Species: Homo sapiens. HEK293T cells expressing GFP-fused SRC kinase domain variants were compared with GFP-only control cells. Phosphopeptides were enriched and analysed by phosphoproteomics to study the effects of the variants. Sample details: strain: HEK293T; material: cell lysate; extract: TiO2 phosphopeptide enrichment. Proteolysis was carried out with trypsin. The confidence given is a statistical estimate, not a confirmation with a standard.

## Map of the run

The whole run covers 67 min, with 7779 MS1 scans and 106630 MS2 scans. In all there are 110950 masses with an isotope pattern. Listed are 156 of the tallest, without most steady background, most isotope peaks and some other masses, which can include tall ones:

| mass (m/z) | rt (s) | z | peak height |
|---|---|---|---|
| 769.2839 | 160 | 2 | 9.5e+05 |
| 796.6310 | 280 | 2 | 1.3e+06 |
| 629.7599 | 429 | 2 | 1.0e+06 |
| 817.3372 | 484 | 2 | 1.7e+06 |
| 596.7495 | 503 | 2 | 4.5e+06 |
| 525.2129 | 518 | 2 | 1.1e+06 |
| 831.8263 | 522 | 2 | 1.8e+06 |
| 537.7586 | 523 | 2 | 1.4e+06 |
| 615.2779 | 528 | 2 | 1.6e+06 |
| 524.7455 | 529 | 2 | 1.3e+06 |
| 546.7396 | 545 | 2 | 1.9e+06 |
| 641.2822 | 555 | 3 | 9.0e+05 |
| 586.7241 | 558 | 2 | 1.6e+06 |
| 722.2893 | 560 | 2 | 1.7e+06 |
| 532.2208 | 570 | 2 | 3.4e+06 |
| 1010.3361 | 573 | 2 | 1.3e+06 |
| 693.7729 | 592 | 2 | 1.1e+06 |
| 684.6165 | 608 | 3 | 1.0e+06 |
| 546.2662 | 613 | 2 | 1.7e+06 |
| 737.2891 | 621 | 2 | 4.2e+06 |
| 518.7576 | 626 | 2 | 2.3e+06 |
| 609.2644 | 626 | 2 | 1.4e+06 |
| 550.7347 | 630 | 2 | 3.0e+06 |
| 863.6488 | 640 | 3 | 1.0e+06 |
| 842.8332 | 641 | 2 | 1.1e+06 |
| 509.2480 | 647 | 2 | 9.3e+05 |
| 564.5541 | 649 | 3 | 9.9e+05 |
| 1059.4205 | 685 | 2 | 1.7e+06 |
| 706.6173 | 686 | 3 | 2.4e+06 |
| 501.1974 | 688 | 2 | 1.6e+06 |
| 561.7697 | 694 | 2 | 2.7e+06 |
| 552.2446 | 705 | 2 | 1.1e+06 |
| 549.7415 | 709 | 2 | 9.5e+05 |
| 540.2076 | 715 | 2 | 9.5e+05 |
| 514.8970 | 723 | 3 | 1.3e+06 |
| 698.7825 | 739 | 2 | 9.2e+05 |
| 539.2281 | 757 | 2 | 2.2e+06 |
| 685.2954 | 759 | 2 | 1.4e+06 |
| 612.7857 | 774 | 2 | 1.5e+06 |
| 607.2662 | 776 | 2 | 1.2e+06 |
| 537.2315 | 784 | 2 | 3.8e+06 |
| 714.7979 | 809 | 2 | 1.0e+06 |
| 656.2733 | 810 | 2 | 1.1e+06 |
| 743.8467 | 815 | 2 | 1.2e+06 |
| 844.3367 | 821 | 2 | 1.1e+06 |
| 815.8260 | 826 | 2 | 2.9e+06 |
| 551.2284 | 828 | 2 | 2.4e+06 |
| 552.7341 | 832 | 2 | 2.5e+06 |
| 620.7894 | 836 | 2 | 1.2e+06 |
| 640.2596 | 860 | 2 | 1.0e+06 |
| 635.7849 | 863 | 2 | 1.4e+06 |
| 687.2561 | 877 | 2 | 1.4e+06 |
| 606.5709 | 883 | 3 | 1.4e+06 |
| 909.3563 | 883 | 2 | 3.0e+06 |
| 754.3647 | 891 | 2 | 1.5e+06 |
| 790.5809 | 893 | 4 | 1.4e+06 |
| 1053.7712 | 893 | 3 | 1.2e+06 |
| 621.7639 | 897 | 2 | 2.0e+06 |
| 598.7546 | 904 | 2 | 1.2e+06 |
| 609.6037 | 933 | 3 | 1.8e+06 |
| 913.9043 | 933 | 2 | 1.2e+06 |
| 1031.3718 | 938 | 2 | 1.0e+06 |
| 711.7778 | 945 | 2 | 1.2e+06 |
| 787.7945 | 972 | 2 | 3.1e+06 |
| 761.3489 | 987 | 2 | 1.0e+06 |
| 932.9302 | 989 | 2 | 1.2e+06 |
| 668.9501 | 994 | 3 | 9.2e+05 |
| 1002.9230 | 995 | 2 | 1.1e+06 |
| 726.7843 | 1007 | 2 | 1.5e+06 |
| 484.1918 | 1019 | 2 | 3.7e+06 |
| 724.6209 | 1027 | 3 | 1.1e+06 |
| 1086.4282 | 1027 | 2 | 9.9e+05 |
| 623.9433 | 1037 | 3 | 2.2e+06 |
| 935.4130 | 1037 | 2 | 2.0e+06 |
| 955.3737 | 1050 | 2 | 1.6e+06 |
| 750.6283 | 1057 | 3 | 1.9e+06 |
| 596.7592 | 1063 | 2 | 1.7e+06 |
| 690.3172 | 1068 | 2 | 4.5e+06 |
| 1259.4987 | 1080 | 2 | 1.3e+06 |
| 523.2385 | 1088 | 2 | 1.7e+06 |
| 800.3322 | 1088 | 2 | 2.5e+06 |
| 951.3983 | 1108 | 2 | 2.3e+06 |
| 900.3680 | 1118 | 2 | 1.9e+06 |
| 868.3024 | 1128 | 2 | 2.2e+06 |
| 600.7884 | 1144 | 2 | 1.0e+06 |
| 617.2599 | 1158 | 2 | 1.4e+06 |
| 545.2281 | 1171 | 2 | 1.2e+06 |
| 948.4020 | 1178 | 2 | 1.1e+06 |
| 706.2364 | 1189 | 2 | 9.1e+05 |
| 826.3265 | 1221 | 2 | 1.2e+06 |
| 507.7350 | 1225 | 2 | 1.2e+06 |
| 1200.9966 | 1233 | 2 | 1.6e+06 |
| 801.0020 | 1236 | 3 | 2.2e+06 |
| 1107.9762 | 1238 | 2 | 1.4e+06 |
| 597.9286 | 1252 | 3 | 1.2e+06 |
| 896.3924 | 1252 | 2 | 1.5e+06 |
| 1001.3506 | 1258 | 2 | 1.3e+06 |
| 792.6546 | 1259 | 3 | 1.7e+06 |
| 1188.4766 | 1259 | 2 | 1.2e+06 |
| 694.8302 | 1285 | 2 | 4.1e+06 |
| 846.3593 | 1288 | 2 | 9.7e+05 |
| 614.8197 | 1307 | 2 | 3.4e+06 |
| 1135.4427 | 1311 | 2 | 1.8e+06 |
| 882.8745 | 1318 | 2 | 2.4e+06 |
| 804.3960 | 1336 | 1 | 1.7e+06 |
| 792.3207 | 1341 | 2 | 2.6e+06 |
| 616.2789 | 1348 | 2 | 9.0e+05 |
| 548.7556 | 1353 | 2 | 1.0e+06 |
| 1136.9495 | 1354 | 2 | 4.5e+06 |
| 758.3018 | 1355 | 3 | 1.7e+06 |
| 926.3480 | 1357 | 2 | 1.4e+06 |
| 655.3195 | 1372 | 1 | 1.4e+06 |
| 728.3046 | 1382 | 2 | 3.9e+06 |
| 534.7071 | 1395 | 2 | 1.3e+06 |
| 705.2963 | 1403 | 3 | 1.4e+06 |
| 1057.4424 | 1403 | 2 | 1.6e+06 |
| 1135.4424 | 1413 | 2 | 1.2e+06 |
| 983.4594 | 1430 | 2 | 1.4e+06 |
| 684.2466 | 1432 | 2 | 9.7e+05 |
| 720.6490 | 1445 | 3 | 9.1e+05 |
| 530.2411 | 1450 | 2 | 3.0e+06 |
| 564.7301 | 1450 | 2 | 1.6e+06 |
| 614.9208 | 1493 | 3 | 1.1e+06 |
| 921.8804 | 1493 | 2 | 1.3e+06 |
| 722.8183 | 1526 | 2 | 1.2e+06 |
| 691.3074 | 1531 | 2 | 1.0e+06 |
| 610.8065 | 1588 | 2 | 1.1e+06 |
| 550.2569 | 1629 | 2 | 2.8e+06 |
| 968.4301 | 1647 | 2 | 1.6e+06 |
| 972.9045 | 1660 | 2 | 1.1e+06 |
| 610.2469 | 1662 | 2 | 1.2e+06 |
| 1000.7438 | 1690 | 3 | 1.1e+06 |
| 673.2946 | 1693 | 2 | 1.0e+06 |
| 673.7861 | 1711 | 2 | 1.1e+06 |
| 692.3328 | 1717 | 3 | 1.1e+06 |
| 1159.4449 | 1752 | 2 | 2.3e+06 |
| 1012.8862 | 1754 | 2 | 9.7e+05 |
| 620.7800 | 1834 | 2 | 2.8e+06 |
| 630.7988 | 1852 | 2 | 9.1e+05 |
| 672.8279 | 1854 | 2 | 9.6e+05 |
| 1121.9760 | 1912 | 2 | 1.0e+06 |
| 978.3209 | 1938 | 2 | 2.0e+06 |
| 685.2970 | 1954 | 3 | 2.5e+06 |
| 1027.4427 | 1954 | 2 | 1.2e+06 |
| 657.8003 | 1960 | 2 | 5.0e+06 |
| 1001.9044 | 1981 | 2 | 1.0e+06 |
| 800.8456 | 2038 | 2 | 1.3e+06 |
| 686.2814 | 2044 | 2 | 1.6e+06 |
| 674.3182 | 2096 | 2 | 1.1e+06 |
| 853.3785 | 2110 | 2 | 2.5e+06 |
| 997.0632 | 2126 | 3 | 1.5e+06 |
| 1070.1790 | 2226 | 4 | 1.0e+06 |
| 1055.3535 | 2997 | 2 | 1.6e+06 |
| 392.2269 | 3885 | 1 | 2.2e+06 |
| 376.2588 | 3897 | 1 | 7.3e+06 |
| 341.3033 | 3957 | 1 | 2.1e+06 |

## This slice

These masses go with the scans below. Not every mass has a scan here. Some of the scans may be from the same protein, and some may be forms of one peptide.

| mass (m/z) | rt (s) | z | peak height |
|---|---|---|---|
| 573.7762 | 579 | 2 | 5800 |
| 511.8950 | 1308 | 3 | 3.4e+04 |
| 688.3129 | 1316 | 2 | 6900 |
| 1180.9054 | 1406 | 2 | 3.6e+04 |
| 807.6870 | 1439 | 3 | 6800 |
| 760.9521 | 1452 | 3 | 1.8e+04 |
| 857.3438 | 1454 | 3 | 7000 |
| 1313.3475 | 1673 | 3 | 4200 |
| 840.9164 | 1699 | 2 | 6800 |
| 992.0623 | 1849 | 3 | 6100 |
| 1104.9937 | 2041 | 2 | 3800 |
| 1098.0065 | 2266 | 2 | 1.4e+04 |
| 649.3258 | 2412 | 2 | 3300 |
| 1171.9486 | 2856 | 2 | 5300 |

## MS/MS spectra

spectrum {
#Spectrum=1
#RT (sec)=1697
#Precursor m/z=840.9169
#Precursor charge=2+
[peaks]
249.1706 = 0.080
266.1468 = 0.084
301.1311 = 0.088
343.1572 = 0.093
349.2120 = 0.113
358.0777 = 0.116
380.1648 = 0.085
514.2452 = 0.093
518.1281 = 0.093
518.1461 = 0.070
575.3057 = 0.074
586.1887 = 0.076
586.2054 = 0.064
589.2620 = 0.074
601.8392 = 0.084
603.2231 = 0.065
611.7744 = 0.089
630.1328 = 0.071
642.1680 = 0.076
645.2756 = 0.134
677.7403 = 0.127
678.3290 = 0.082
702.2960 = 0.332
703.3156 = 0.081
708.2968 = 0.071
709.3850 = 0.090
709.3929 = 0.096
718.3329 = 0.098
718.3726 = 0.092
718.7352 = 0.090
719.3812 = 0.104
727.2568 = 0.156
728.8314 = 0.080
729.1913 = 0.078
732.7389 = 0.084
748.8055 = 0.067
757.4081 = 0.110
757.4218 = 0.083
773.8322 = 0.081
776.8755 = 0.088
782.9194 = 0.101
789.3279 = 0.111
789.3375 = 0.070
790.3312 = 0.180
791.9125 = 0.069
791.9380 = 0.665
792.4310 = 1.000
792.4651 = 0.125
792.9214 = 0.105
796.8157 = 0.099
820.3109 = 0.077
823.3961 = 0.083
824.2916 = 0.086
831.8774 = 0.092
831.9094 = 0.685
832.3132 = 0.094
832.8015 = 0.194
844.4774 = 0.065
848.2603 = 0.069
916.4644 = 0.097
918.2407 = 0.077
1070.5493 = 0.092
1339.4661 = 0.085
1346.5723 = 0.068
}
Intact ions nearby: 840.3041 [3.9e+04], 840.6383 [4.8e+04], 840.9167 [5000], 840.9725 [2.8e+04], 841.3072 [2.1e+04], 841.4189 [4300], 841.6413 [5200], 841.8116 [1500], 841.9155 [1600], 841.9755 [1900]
Proposed peptide: S[Phospho]PVDSGTILREPTTK
Estimated probability: 0.90
Close rivals: none close
Interpreted peaks: 266.1468 is b3-H3PO4+; 349.2120 is y3+; 575.3057 is y5+; 601.8392 is y11++; 757.4081 is y14++; 791.9380 is parent-H3PO4++; 831.9094 is parent-H2O++; 844.4774 is y7+

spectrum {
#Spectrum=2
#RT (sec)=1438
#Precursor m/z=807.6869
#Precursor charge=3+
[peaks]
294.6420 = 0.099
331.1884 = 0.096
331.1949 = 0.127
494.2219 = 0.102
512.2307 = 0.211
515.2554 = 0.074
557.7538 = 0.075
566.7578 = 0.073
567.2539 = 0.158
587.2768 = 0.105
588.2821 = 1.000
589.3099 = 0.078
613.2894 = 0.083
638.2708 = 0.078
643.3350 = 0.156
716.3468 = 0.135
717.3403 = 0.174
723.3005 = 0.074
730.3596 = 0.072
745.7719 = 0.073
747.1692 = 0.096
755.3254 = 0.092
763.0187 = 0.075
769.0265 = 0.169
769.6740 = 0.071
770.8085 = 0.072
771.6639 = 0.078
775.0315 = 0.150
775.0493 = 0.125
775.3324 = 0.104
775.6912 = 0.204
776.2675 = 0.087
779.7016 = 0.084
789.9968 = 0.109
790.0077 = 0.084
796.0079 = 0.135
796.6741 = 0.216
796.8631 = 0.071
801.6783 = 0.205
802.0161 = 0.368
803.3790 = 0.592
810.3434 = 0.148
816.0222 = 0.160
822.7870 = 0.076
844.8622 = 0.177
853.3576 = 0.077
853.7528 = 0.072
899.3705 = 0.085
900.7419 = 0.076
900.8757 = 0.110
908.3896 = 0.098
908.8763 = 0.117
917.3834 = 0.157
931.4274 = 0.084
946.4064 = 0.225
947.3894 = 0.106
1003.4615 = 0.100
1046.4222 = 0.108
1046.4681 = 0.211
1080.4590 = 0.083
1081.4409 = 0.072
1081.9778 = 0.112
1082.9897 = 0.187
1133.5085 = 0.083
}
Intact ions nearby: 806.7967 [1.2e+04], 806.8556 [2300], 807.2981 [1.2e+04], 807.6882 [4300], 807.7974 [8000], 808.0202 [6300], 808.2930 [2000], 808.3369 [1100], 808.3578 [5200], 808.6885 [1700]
Proposed peptide: EEASLLSHS[Phospho]PGTSNQSQPC[Carbamidomethyl]SPK
Estimated probability: 0.55
Close rivals: EEASLLSHSPGTS[Phospho]NQSQPC[Carbamidomethyl]SPK (prob. 0.25); EEASLLS[Phospho]HSPGTSNQSQPC[Carbamidomethyl]SPK (prob. 0.10); EEASLLSHSPGT[Phospho]SNQSQPC[Carbamidomethyl]SPK (prob. 0.05)
Interpreted peaks, taking the likeliest candidate: 294.6420 is y5++; 331.1949 is y3+; 512.2307 is b5-H2O+; 557.7538 is y10-H2O++; 566.7578 is y10++; 588.2821 is y5+; 643.3350 is b6+; 716.3468 is y6+; 730.3596 is b7+; 775.0315 is parent-H3PO4+++; 801.6783 is parent-H2O+++; 802.0161 is parent-NH3+++; 803.3790 is y7+; 853.3576 is b16++; 908.3896 is b17-H2O++; 908.8763 is b17-NH3++; 917.3834 is b17++; 931.4274 is y8+; 946.4064 is y17++; 1046.4681 is y19++; 1080.4590 is b20-H2O++; 1081.9778 is y20++

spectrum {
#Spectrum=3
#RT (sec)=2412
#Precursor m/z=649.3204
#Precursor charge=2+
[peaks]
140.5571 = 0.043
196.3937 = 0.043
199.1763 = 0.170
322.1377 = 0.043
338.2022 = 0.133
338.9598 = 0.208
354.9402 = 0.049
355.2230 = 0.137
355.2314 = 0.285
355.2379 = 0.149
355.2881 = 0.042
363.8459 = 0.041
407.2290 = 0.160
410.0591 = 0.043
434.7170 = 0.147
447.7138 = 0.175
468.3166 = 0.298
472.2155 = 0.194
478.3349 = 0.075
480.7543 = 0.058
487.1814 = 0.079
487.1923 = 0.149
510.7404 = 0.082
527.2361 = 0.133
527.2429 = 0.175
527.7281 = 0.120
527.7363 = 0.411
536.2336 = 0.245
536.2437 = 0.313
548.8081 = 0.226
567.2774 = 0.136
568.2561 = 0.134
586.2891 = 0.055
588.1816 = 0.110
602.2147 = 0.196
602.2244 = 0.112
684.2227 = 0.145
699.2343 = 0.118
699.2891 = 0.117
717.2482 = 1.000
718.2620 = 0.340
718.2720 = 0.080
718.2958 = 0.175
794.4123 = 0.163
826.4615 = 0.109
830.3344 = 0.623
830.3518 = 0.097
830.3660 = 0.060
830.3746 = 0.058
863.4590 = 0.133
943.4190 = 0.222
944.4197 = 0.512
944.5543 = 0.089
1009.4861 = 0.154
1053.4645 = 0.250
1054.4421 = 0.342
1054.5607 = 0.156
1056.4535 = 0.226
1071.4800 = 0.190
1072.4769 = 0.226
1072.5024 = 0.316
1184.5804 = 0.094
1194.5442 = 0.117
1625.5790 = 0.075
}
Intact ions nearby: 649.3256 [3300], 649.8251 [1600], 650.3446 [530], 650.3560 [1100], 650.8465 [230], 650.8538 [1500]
Proposed peptide: IIQLLDDY[Phospho]PK
Estimated probability: 0.90
Close rivals: none close
Interpreted peaks: 338.2022 is b3-NH3+; 355.2314 is b3+; 468.3166 is b4+; 472.2155 is y7++; 487.1923 is y3+; 527.2361 is y8-H2O++; 527.7281 is y8-NH3++; 536.2437 is y8++; 602.2244 is y4+; 699.2343 is y5-H2O+; 717.2482 is y5+; 830.3344 is y6+; 943.4190 is y7+; 1053.4645 is y8-H2O+; 1054.4421 is y8-NH3+; 1071.4800 is y8+; 1072.4769 is y8+ 13C; 1184.5804 is y9+

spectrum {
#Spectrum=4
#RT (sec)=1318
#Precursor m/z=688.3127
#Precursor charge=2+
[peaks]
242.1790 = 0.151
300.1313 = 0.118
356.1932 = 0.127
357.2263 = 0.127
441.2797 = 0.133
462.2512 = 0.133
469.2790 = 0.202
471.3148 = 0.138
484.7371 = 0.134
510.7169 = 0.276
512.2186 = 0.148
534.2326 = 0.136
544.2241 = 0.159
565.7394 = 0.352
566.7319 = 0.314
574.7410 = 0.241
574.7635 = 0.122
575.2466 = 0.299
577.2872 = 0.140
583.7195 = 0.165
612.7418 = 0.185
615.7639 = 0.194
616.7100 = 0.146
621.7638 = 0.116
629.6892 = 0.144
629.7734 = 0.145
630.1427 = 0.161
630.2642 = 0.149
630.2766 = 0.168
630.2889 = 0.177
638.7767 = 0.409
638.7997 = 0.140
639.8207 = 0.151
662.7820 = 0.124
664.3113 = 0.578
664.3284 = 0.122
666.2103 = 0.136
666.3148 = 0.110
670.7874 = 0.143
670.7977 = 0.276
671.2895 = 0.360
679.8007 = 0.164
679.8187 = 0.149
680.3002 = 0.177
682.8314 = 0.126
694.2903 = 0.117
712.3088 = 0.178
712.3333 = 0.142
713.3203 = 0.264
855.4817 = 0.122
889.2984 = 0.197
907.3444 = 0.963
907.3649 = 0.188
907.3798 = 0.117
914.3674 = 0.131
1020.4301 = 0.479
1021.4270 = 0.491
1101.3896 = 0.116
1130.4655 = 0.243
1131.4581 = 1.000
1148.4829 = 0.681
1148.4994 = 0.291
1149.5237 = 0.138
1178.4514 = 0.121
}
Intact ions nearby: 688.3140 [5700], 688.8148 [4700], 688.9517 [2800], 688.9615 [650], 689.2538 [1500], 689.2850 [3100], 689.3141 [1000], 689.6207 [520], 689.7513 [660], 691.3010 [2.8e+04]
Proposed peptide: VQQIY[Phospho]SDSDLK
Estimated probability: 0.99
Close rivals: none close
Interpreted peaks: 356.1932 is b3+; 441.2797 is a4+; 462.2512 is y4+; 469.2790 is b4+; 510.7169 is y8++; 565.7394 is y9-H2O++; 574.7410 is y9++; 575.2466 is y9++ 13C; 577.2872 is y5+; 629.7734 is y10-H2O++; 630.2642 is y10-NH3++; 630.2766 is y10-H2O++ 13C; 638.7767 is y10++; 664.3113 is y6+; 679.8007 is parent-NH3++; 680.3002 is parent-NH3++ 13C; 694.2903 is b5-H2O+; 712.3088 is b5+; 907.3444 is y7+; 914.3674 is b7+; 1020.4301 is y8+; 1021.4270 is y8+ 13C; 1130.4655 is y9-H2O+; 1131.4581 is y9-NH3+; 1148.4829 is y9+

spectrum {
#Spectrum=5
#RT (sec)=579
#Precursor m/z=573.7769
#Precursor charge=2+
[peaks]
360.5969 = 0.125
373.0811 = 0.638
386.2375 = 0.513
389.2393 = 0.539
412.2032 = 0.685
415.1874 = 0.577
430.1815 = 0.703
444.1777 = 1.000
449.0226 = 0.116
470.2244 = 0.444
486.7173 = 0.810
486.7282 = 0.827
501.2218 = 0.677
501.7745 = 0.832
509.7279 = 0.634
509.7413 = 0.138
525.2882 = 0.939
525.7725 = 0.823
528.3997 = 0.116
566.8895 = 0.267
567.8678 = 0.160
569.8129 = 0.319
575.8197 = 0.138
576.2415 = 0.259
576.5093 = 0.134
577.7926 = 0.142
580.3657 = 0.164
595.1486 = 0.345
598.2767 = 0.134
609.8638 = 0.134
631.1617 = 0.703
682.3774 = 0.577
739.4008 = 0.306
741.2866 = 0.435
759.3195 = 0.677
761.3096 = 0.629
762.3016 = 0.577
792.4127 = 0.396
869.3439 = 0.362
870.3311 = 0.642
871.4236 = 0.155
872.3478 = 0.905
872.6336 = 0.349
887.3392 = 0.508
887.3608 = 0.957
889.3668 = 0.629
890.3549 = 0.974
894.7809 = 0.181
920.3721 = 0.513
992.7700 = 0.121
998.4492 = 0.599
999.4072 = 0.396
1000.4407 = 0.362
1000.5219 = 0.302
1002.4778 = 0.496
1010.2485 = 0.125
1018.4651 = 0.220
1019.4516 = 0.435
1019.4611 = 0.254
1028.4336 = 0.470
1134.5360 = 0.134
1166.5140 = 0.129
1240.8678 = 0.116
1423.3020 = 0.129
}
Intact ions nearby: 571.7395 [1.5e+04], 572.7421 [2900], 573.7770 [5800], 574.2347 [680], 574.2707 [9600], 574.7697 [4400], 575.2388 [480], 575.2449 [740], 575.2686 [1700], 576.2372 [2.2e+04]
Proposed peptide: KKEY[Phospho]EELK
Estimated probability: 0.99
Close rivals: none close
Interpreted peaks: 386.2375 is b3+; 389.2393 is y3+; 444.1777 is b6++; 501.2218 is y7-NH3++; 509.7279 is y7++; 631.1617 is internal-EY[Phospho]EE; 741.2866 is b5-NH3+; 761.3096 is y5+; 869.3439 is b6-H2O+; 870.3311 is b6-NH3+; 872.3478 is y6-H2O+; 887.3608 is b6+; 890.3549 is y6+; 1000.4407 is b7+

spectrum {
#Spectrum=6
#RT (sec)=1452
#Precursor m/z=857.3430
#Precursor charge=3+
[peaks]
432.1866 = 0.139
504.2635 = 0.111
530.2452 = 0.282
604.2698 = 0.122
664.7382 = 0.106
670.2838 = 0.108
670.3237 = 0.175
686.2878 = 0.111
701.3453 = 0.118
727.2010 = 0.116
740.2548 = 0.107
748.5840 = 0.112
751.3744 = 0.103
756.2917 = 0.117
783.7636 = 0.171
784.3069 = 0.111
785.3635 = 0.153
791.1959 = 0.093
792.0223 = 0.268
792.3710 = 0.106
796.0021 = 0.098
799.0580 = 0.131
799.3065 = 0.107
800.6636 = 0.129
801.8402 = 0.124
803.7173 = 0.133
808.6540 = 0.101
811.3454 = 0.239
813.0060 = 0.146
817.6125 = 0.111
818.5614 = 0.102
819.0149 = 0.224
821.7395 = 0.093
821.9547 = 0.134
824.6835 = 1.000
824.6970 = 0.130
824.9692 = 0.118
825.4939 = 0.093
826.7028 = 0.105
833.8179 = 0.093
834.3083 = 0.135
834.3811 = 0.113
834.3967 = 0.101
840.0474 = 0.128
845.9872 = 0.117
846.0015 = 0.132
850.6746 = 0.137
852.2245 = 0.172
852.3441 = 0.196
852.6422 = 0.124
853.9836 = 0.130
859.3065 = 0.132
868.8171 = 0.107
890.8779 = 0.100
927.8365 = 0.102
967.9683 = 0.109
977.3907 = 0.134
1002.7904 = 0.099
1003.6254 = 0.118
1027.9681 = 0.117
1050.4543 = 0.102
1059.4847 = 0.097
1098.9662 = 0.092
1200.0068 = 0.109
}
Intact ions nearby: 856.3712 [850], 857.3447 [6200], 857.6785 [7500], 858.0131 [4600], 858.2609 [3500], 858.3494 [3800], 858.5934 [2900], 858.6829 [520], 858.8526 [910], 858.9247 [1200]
Proposed peptide: S[Phospho]SESS[Phospho]PNHSLHNEVADDSQLEK
Estimated probability: 0.15
Close rivals: SSES[Phospho]S[Phospho]PNHSLHNEVADDSQLEK (prob. 0.15); SS[Phospho]ESS[Phospho]PNHSLHNEVADDSQLEK (prob. 0.10); S[Phospho]SESSPNHS[Phospho]LHNEVADDSQLEK (prob. 0.05)
Interpreted peaks, taking the likeliest candidate: 701.3453 is y6-H2O+; 783.7636 is b13++; 784.3069 is b14-H3PO4++; 824.6835 is parent-H3PO4+++; 834.3811 is y7+; 868.8171 is b15++; 1050.4543 is y18++; 1098.9662 is b20-H3PO4++

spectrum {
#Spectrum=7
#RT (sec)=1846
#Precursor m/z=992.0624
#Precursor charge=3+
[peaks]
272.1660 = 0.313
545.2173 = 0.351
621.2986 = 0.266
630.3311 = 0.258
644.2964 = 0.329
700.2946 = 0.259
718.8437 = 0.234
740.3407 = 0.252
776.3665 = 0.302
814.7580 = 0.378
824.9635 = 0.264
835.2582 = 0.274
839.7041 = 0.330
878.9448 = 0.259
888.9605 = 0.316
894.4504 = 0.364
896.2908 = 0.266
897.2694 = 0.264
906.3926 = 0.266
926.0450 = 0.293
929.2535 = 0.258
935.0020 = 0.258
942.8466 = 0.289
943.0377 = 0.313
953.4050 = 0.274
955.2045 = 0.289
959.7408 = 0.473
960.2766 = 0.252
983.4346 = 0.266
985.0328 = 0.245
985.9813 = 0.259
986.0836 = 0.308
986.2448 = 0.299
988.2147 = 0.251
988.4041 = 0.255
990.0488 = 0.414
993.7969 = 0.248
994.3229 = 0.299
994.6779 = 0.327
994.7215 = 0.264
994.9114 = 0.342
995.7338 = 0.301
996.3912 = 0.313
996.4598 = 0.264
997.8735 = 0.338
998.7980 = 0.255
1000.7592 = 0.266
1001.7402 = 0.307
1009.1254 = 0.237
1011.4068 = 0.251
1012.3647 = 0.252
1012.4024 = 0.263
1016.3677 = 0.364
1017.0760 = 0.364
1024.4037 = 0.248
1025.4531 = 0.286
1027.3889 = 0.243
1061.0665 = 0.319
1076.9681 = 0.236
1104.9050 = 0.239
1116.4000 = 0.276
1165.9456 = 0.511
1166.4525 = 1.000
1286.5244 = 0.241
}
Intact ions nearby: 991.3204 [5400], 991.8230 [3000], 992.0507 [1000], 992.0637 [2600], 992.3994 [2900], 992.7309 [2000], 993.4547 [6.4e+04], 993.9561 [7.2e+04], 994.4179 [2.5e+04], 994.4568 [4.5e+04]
Proposed peptide: unassigned

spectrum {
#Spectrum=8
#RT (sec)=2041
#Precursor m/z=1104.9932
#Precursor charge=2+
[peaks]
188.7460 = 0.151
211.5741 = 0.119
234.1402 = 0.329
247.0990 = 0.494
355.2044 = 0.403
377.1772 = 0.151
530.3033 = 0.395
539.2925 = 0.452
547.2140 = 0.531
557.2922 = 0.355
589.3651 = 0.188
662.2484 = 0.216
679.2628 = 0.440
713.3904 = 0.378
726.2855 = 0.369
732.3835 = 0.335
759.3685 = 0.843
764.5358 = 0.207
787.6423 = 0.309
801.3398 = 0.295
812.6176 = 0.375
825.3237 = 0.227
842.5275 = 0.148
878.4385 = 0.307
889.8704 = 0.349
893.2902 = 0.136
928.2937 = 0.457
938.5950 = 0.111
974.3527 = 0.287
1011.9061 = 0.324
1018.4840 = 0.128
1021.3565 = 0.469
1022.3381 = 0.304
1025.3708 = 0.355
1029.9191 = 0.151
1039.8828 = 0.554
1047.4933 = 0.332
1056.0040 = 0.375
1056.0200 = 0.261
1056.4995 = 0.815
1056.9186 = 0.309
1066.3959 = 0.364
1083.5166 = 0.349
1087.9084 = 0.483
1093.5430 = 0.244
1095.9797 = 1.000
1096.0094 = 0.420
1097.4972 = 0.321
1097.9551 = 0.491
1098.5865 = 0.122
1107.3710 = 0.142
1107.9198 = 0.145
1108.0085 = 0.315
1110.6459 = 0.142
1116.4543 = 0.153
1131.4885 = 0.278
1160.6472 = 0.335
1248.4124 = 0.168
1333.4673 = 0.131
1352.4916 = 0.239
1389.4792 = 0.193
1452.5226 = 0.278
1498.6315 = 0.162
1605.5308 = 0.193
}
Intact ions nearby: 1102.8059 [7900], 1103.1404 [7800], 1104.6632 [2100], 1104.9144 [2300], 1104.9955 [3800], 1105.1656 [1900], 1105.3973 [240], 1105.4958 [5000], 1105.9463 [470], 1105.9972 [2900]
Proposed peptide: RTPSLS[Phospho]S[Phospho]LNSQDSSIEISK
Estimated probability: 0.25
Close rivals: RT[Phospho]PSLS[Phospho]SLNSQDSSIEISK (prob. 0.15); RTPS[Phospho]LS[Phospho]SLNSQDSSIEISK (prob. 0.15); RT[Phospho]PS[Phospho]LSSLNSQDSSIEISK (prob. 0.10)
Interpreted peaks, taking the likeliest candidate: 234.1402 is y2+; 355.2044 is b3+; 589.3651 is y5+; 878.4385 is y8+; 1018.4840 is b9-H3PO4+; 1056.0040 is parent-H3PO4++; 1056.4995 is parent-H3PO4++ 13C; 1093.5430 is y10+; 1095.9797 is parent-H2O++; 1116.4543 is b9+

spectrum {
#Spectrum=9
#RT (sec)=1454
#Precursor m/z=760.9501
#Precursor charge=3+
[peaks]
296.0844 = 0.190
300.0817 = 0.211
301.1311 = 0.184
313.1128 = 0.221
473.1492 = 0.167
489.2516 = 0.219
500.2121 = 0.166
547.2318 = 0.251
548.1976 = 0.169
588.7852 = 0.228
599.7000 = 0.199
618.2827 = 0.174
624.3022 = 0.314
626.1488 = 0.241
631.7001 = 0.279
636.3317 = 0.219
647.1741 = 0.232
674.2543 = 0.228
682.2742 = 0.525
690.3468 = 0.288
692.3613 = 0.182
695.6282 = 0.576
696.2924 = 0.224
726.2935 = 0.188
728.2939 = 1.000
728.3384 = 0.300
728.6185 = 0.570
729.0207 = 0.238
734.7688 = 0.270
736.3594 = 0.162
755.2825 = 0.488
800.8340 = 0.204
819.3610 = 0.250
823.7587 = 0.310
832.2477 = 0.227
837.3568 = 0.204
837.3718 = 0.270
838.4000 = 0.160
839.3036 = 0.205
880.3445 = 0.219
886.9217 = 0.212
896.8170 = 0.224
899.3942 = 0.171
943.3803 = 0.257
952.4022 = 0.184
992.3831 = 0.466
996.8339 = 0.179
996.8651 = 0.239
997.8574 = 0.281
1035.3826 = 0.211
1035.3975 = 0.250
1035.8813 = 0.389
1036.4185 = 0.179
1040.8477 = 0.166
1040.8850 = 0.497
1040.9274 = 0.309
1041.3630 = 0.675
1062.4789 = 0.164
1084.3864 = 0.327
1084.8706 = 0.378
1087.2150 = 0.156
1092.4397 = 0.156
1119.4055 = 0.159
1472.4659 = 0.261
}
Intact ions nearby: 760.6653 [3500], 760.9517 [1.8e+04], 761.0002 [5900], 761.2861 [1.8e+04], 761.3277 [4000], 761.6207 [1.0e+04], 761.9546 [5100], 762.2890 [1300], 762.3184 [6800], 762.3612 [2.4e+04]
Proposed peptide: LSSS[Phospho]DRYSDAS[Phospho]DDSFSEPR
Estimated probability: 0.15
Close rivals: LSS[Phospho]SDRYSDAS[Phospho]DDSFSEPR (prob. 0.10); LSSSDRYS[Phospho]DAS[Phospho]DDSFSEPR (prob. 0.10); LS[Phospho]SSDRYSDAS[Phospho]DDSFSEPR (prob. 0.10)
Interpreted peaks, taking the likeliest candidate: 618.2827 is y5-NH3+; 726.2935 is b6+; 728.2939 is parent-H3PO4+++; 755.2825 is parent-NH3+++; 819.3610 is y7-H2O+; 823.7587 is b14++; 837.3718 is y7+; 952.4022 is y8+; 996.8339 is b17-NH3++; 1035.3826 is y18-H3PO4++; 1035.8813 is y18-H3PO4++ 13C; 1040.8477 is y17++; 1084.3864 is y18++; 1092.4397 is y10-H3PO4+; 1119.4055 is y9+

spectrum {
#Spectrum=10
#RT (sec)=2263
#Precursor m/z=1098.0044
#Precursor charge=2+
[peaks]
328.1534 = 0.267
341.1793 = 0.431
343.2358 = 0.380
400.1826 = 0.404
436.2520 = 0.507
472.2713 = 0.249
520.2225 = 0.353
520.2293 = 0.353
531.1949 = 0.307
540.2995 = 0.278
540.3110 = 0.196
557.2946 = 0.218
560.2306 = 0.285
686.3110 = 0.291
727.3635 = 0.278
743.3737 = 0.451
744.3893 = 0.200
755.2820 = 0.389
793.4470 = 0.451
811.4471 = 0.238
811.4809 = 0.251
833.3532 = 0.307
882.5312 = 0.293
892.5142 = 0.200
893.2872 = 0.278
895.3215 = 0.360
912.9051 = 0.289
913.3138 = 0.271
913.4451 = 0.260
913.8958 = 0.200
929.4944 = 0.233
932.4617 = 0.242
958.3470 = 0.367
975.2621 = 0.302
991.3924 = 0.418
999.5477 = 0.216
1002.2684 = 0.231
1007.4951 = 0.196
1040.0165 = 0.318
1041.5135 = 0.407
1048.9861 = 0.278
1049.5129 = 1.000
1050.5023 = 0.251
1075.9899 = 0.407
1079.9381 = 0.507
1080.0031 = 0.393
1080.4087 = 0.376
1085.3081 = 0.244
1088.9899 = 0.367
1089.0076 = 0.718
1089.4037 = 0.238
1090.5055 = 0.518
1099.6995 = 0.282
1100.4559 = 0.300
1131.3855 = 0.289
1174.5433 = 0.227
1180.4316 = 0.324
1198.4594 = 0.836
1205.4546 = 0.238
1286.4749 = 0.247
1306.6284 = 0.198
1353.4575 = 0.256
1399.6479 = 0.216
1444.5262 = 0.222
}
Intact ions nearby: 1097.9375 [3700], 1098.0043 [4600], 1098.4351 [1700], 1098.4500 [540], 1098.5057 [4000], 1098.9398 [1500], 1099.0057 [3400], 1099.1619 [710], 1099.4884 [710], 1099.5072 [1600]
Proposed peptide: LGSLTPEIVST[Phospho]PSSPEEEDK
Estimated probability: 0.45
Close rivals: LGSLTPEIVSTPS[Phospho]SPEEEDK (prob. 0.20); LGSLTPEIVSTPSS[Phospho]PEEEDK (prob. 0.15); LGSLTPEIVS[Phospho]TPSSPEEEDK (prob. 0.10)
Interpreted peaks, taking the likeliest candidate: 472.2713 is b5+; 520.2225 is y4+; 793.4470 is b8-H2O+; 811.4471 is b8+; 833.3532 is y7+; 892.5142 is b9-H2O+; 912.9051 is y16++; 1088.9899 is parent-H2O++; 1100.4559 is y10-H3PO4+; 1180.4316 is y10-H2O+; 1198.4594 is y10+; 1399.6479 is y13-H3PO4+

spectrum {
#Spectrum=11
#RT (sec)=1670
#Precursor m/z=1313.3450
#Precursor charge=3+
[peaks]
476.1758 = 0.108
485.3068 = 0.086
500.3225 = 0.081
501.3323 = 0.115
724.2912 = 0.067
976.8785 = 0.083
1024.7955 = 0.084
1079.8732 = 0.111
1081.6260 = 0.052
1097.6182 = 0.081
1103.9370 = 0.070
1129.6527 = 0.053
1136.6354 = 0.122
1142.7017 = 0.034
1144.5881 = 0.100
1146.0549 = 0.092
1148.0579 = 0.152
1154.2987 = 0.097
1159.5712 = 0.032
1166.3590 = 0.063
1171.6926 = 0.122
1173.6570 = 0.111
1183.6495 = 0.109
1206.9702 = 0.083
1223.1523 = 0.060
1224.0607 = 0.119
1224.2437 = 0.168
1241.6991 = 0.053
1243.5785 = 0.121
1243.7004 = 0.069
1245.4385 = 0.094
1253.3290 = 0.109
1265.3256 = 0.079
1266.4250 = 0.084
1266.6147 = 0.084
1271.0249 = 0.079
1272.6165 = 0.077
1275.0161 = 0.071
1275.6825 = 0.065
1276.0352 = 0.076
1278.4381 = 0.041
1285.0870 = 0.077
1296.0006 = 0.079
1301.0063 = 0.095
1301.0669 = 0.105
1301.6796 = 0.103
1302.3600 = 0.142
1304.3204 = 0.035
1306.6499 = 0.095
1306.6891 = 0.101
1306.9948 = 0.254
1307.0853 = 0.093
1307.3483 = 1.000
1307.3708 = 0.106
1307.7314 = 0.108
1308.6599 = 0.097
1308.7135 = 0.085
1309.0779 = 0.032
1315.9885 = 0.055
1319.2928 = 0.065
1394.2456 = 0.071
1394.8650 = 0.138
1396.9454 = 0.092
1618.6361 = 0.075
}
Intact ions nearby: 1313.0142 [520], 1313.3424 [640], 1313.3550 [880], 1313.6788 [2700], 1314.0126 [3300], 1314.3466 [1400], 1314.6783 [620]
Proposed peptide: unknown

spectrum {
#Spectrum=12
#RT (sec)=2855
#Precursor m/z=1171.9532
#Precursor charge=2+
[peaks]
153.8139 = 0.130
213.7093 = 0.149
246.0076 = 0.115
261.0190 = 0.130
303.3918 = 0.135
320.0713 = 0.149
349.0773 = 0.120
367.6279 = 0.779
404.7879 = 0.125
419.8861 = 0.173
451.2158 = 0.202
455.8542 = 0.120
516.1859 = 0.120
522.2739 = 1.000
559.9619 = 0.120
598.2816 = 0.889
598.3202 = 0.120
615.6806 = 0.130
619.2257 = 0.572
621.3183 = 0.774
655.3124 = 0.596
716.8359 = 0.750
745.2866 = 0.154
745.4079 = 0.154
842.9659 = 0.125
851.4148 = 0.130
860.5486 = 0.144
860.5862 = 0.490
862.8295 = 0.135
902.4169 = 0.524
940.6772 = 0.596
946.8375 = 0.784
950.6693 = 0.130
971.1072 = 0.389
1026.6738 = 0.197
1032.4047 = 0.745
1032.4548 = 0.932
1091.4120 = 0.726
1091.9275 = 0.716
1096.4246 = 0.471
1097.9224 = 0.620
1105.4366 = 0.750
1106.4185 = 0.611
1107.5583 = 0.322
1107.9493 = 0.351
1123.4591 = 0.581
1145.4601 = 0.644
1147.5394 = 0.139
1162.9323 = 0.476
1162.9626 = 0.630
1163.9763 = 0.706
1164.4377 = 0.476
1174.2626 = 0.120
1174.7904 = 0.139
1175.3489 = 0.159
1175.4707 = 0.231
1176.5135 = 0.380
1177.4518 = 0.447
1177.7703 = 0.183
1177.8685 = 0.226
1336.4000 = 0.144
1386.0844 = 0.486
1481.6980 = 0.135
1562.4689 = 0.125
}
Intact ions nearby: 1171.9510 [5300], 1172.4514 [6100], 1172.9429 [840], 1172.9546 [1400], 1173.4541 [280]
Proposed peptide: VEAKEESEES[Phospho]DEDMGFGLFD
Estimated probability: 0.85
Close rivals: none close
Interpreted peaks: 451.2158 is y4+; 598.2816 is y5+; 655.3124 is y6+; 902.4169 is b8+; 946.8375 is b16++; 1096.4246 is b19-H2O++; 1105.4366 is b19++; 1145.4601 is y10+; 1162.9323 is parent-H2O++

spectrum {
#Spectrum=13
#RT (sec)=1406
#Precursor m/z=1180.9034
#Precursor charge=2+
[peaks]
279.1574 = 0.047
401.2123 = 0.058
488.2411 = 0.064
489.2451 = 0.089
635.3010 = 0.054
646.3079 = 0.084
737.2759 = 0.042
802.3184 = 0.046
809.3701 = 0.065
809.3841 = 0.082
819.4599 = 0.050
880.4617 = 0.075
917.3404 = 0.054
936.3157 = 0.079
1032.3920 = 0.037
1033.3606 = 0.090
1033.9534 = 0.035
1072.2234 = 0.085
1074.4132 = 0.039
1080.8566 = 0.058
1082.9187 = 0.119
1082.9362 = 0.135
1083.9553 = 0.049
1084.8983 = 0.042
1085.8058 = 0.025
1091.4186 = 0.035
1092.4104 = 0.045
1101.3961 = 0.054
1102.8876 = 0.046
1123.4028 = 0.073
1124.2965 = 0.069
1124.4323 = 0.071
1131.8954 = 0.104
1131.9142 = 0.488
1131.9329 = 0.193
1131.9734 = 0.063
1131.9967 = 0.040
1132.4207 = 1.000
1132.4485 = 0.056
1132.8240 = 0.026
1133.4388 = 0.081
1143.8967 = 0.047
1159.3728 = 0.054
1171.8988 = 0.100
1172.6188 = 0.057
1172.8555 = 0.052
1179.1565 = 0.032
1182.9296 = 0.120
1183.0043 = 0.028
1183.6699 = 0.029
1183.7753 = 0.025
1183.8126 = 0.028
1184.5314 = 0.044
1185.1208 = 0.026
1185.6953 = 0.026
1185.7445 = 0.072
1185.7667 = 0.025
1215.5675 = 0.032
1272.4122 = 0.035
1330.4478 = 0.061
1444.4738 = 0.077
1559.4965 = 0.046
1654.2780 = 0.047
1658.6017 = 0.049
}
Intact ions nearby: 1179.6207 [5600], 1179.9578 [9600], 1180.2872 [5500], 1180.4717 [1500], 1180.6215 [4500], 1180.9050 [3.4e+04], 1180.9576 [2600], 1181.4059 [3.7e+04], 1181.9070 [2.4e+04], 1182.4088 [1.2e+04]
Proposed peptide: LSSSDRYS[Phospho]DAS[Phospho]DDSFS[Phospho]EPR
Estimated probability: 0.40
Close rivals: LSSSDRYS[Phospho]DAS[Phospho]DDS[Phospho]FSEPR (prob. 0.35); LSSSDRY[Phospho]SDAS[Phospho]DDSFS[Phospho]EPR (prob. 0.10); LSSSDRY[Phospho]SDAS[Phospho]DDS[Phospho]FSEPR (prob. 0.05)
Interpreted peaks, taking the likeliest candidate: 401.2123 is y3+; 646.3079 is b6+; 802.3184 is y6+; 809.3841 is b7+; 917.3404 is y7+; 936.3157 is y14++; 1032.3920 is y8+; 1080.8566 is y17++; 1091.4186 is b9+; 1101.3961 is y9-H3PO4+; 1131.9142 is parent-H3PO4++; 1171.8988 is parent-H2O++; 1444.4738 is b12+; 1559.4965 is b13+

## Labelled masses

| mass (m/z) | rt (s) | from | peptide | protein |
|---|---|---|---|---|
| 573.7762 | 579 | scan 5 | KKEY[Phospho]EELK | CENPF |
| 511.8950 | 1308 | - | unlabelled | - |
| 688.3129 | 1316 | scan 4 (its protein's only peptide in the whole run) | VQQIY[Phospho]SDSDLK | MIB1 (rests on one peptide) |
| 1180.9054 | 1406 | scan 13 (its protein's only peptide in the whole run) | LSSSDRYS[Phospho]DAS[Phospho]DDSFS[Phospho]EPR (site uncertain) | CTPS2 (rests on one peptide) |
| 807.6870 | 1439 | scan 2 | EEASLLSHS[Phospho]PGTSNQSQPC[Carbamidomethyl]SPK (site uncertain) | PCIF1 |
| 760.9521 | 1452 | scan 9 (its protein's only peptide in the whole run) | LSSS[Phospho]DRYSDAS[Phospho]DDSFSEPR (only a guess) | CTPS2, if the peptide is right (rests on one peptide) |
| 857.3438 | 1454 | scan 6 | S[Phospho]SESS[Phospho]PNHSLHNEVADDSQLEK (only a guess) | KIDINS220, if the peptide is right |
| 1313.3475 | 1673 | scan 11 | unlabelled | - |
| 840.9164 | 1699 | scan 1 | S[Phospho]PVDSGTILREPTTK | CENPF |
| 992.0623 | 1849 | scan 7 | unlabelled | - |
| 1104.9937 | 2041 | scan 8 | RTPSLS[Phospho]S[Phospho]LNSQDSSIEISK (only a guess) | KIDINS220, if the peptide is right |
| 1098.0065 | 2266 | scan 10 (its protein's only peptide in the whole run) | LGSLTPEIVST[Phospho]PSSPEEEDK (site uncertain) | UBXN2B (rests on one peptide) |
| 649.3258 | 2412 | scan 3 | IIQLLDDY[Phospho]PK | RPLP0 (or a close relative) |
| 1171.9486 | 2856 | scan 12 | VEAKEESEES[Phospho]DEDMGFGLFD | RPLP0 (or a close relative) |

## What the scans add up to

- Scans 1 and 5: 2 peptides of Centromere protein F (CENPF, P49454). These scans cover residues 606-613 and 3054-3068 of its 3114 residues.
- Scans 3 and 12: 2 peptides of Large ribosomal subunit protein uL10 (RPLP0, P05388). These scans cover residues 17-26 and 298-317 of its 317 residues. Each could also come from a close relative.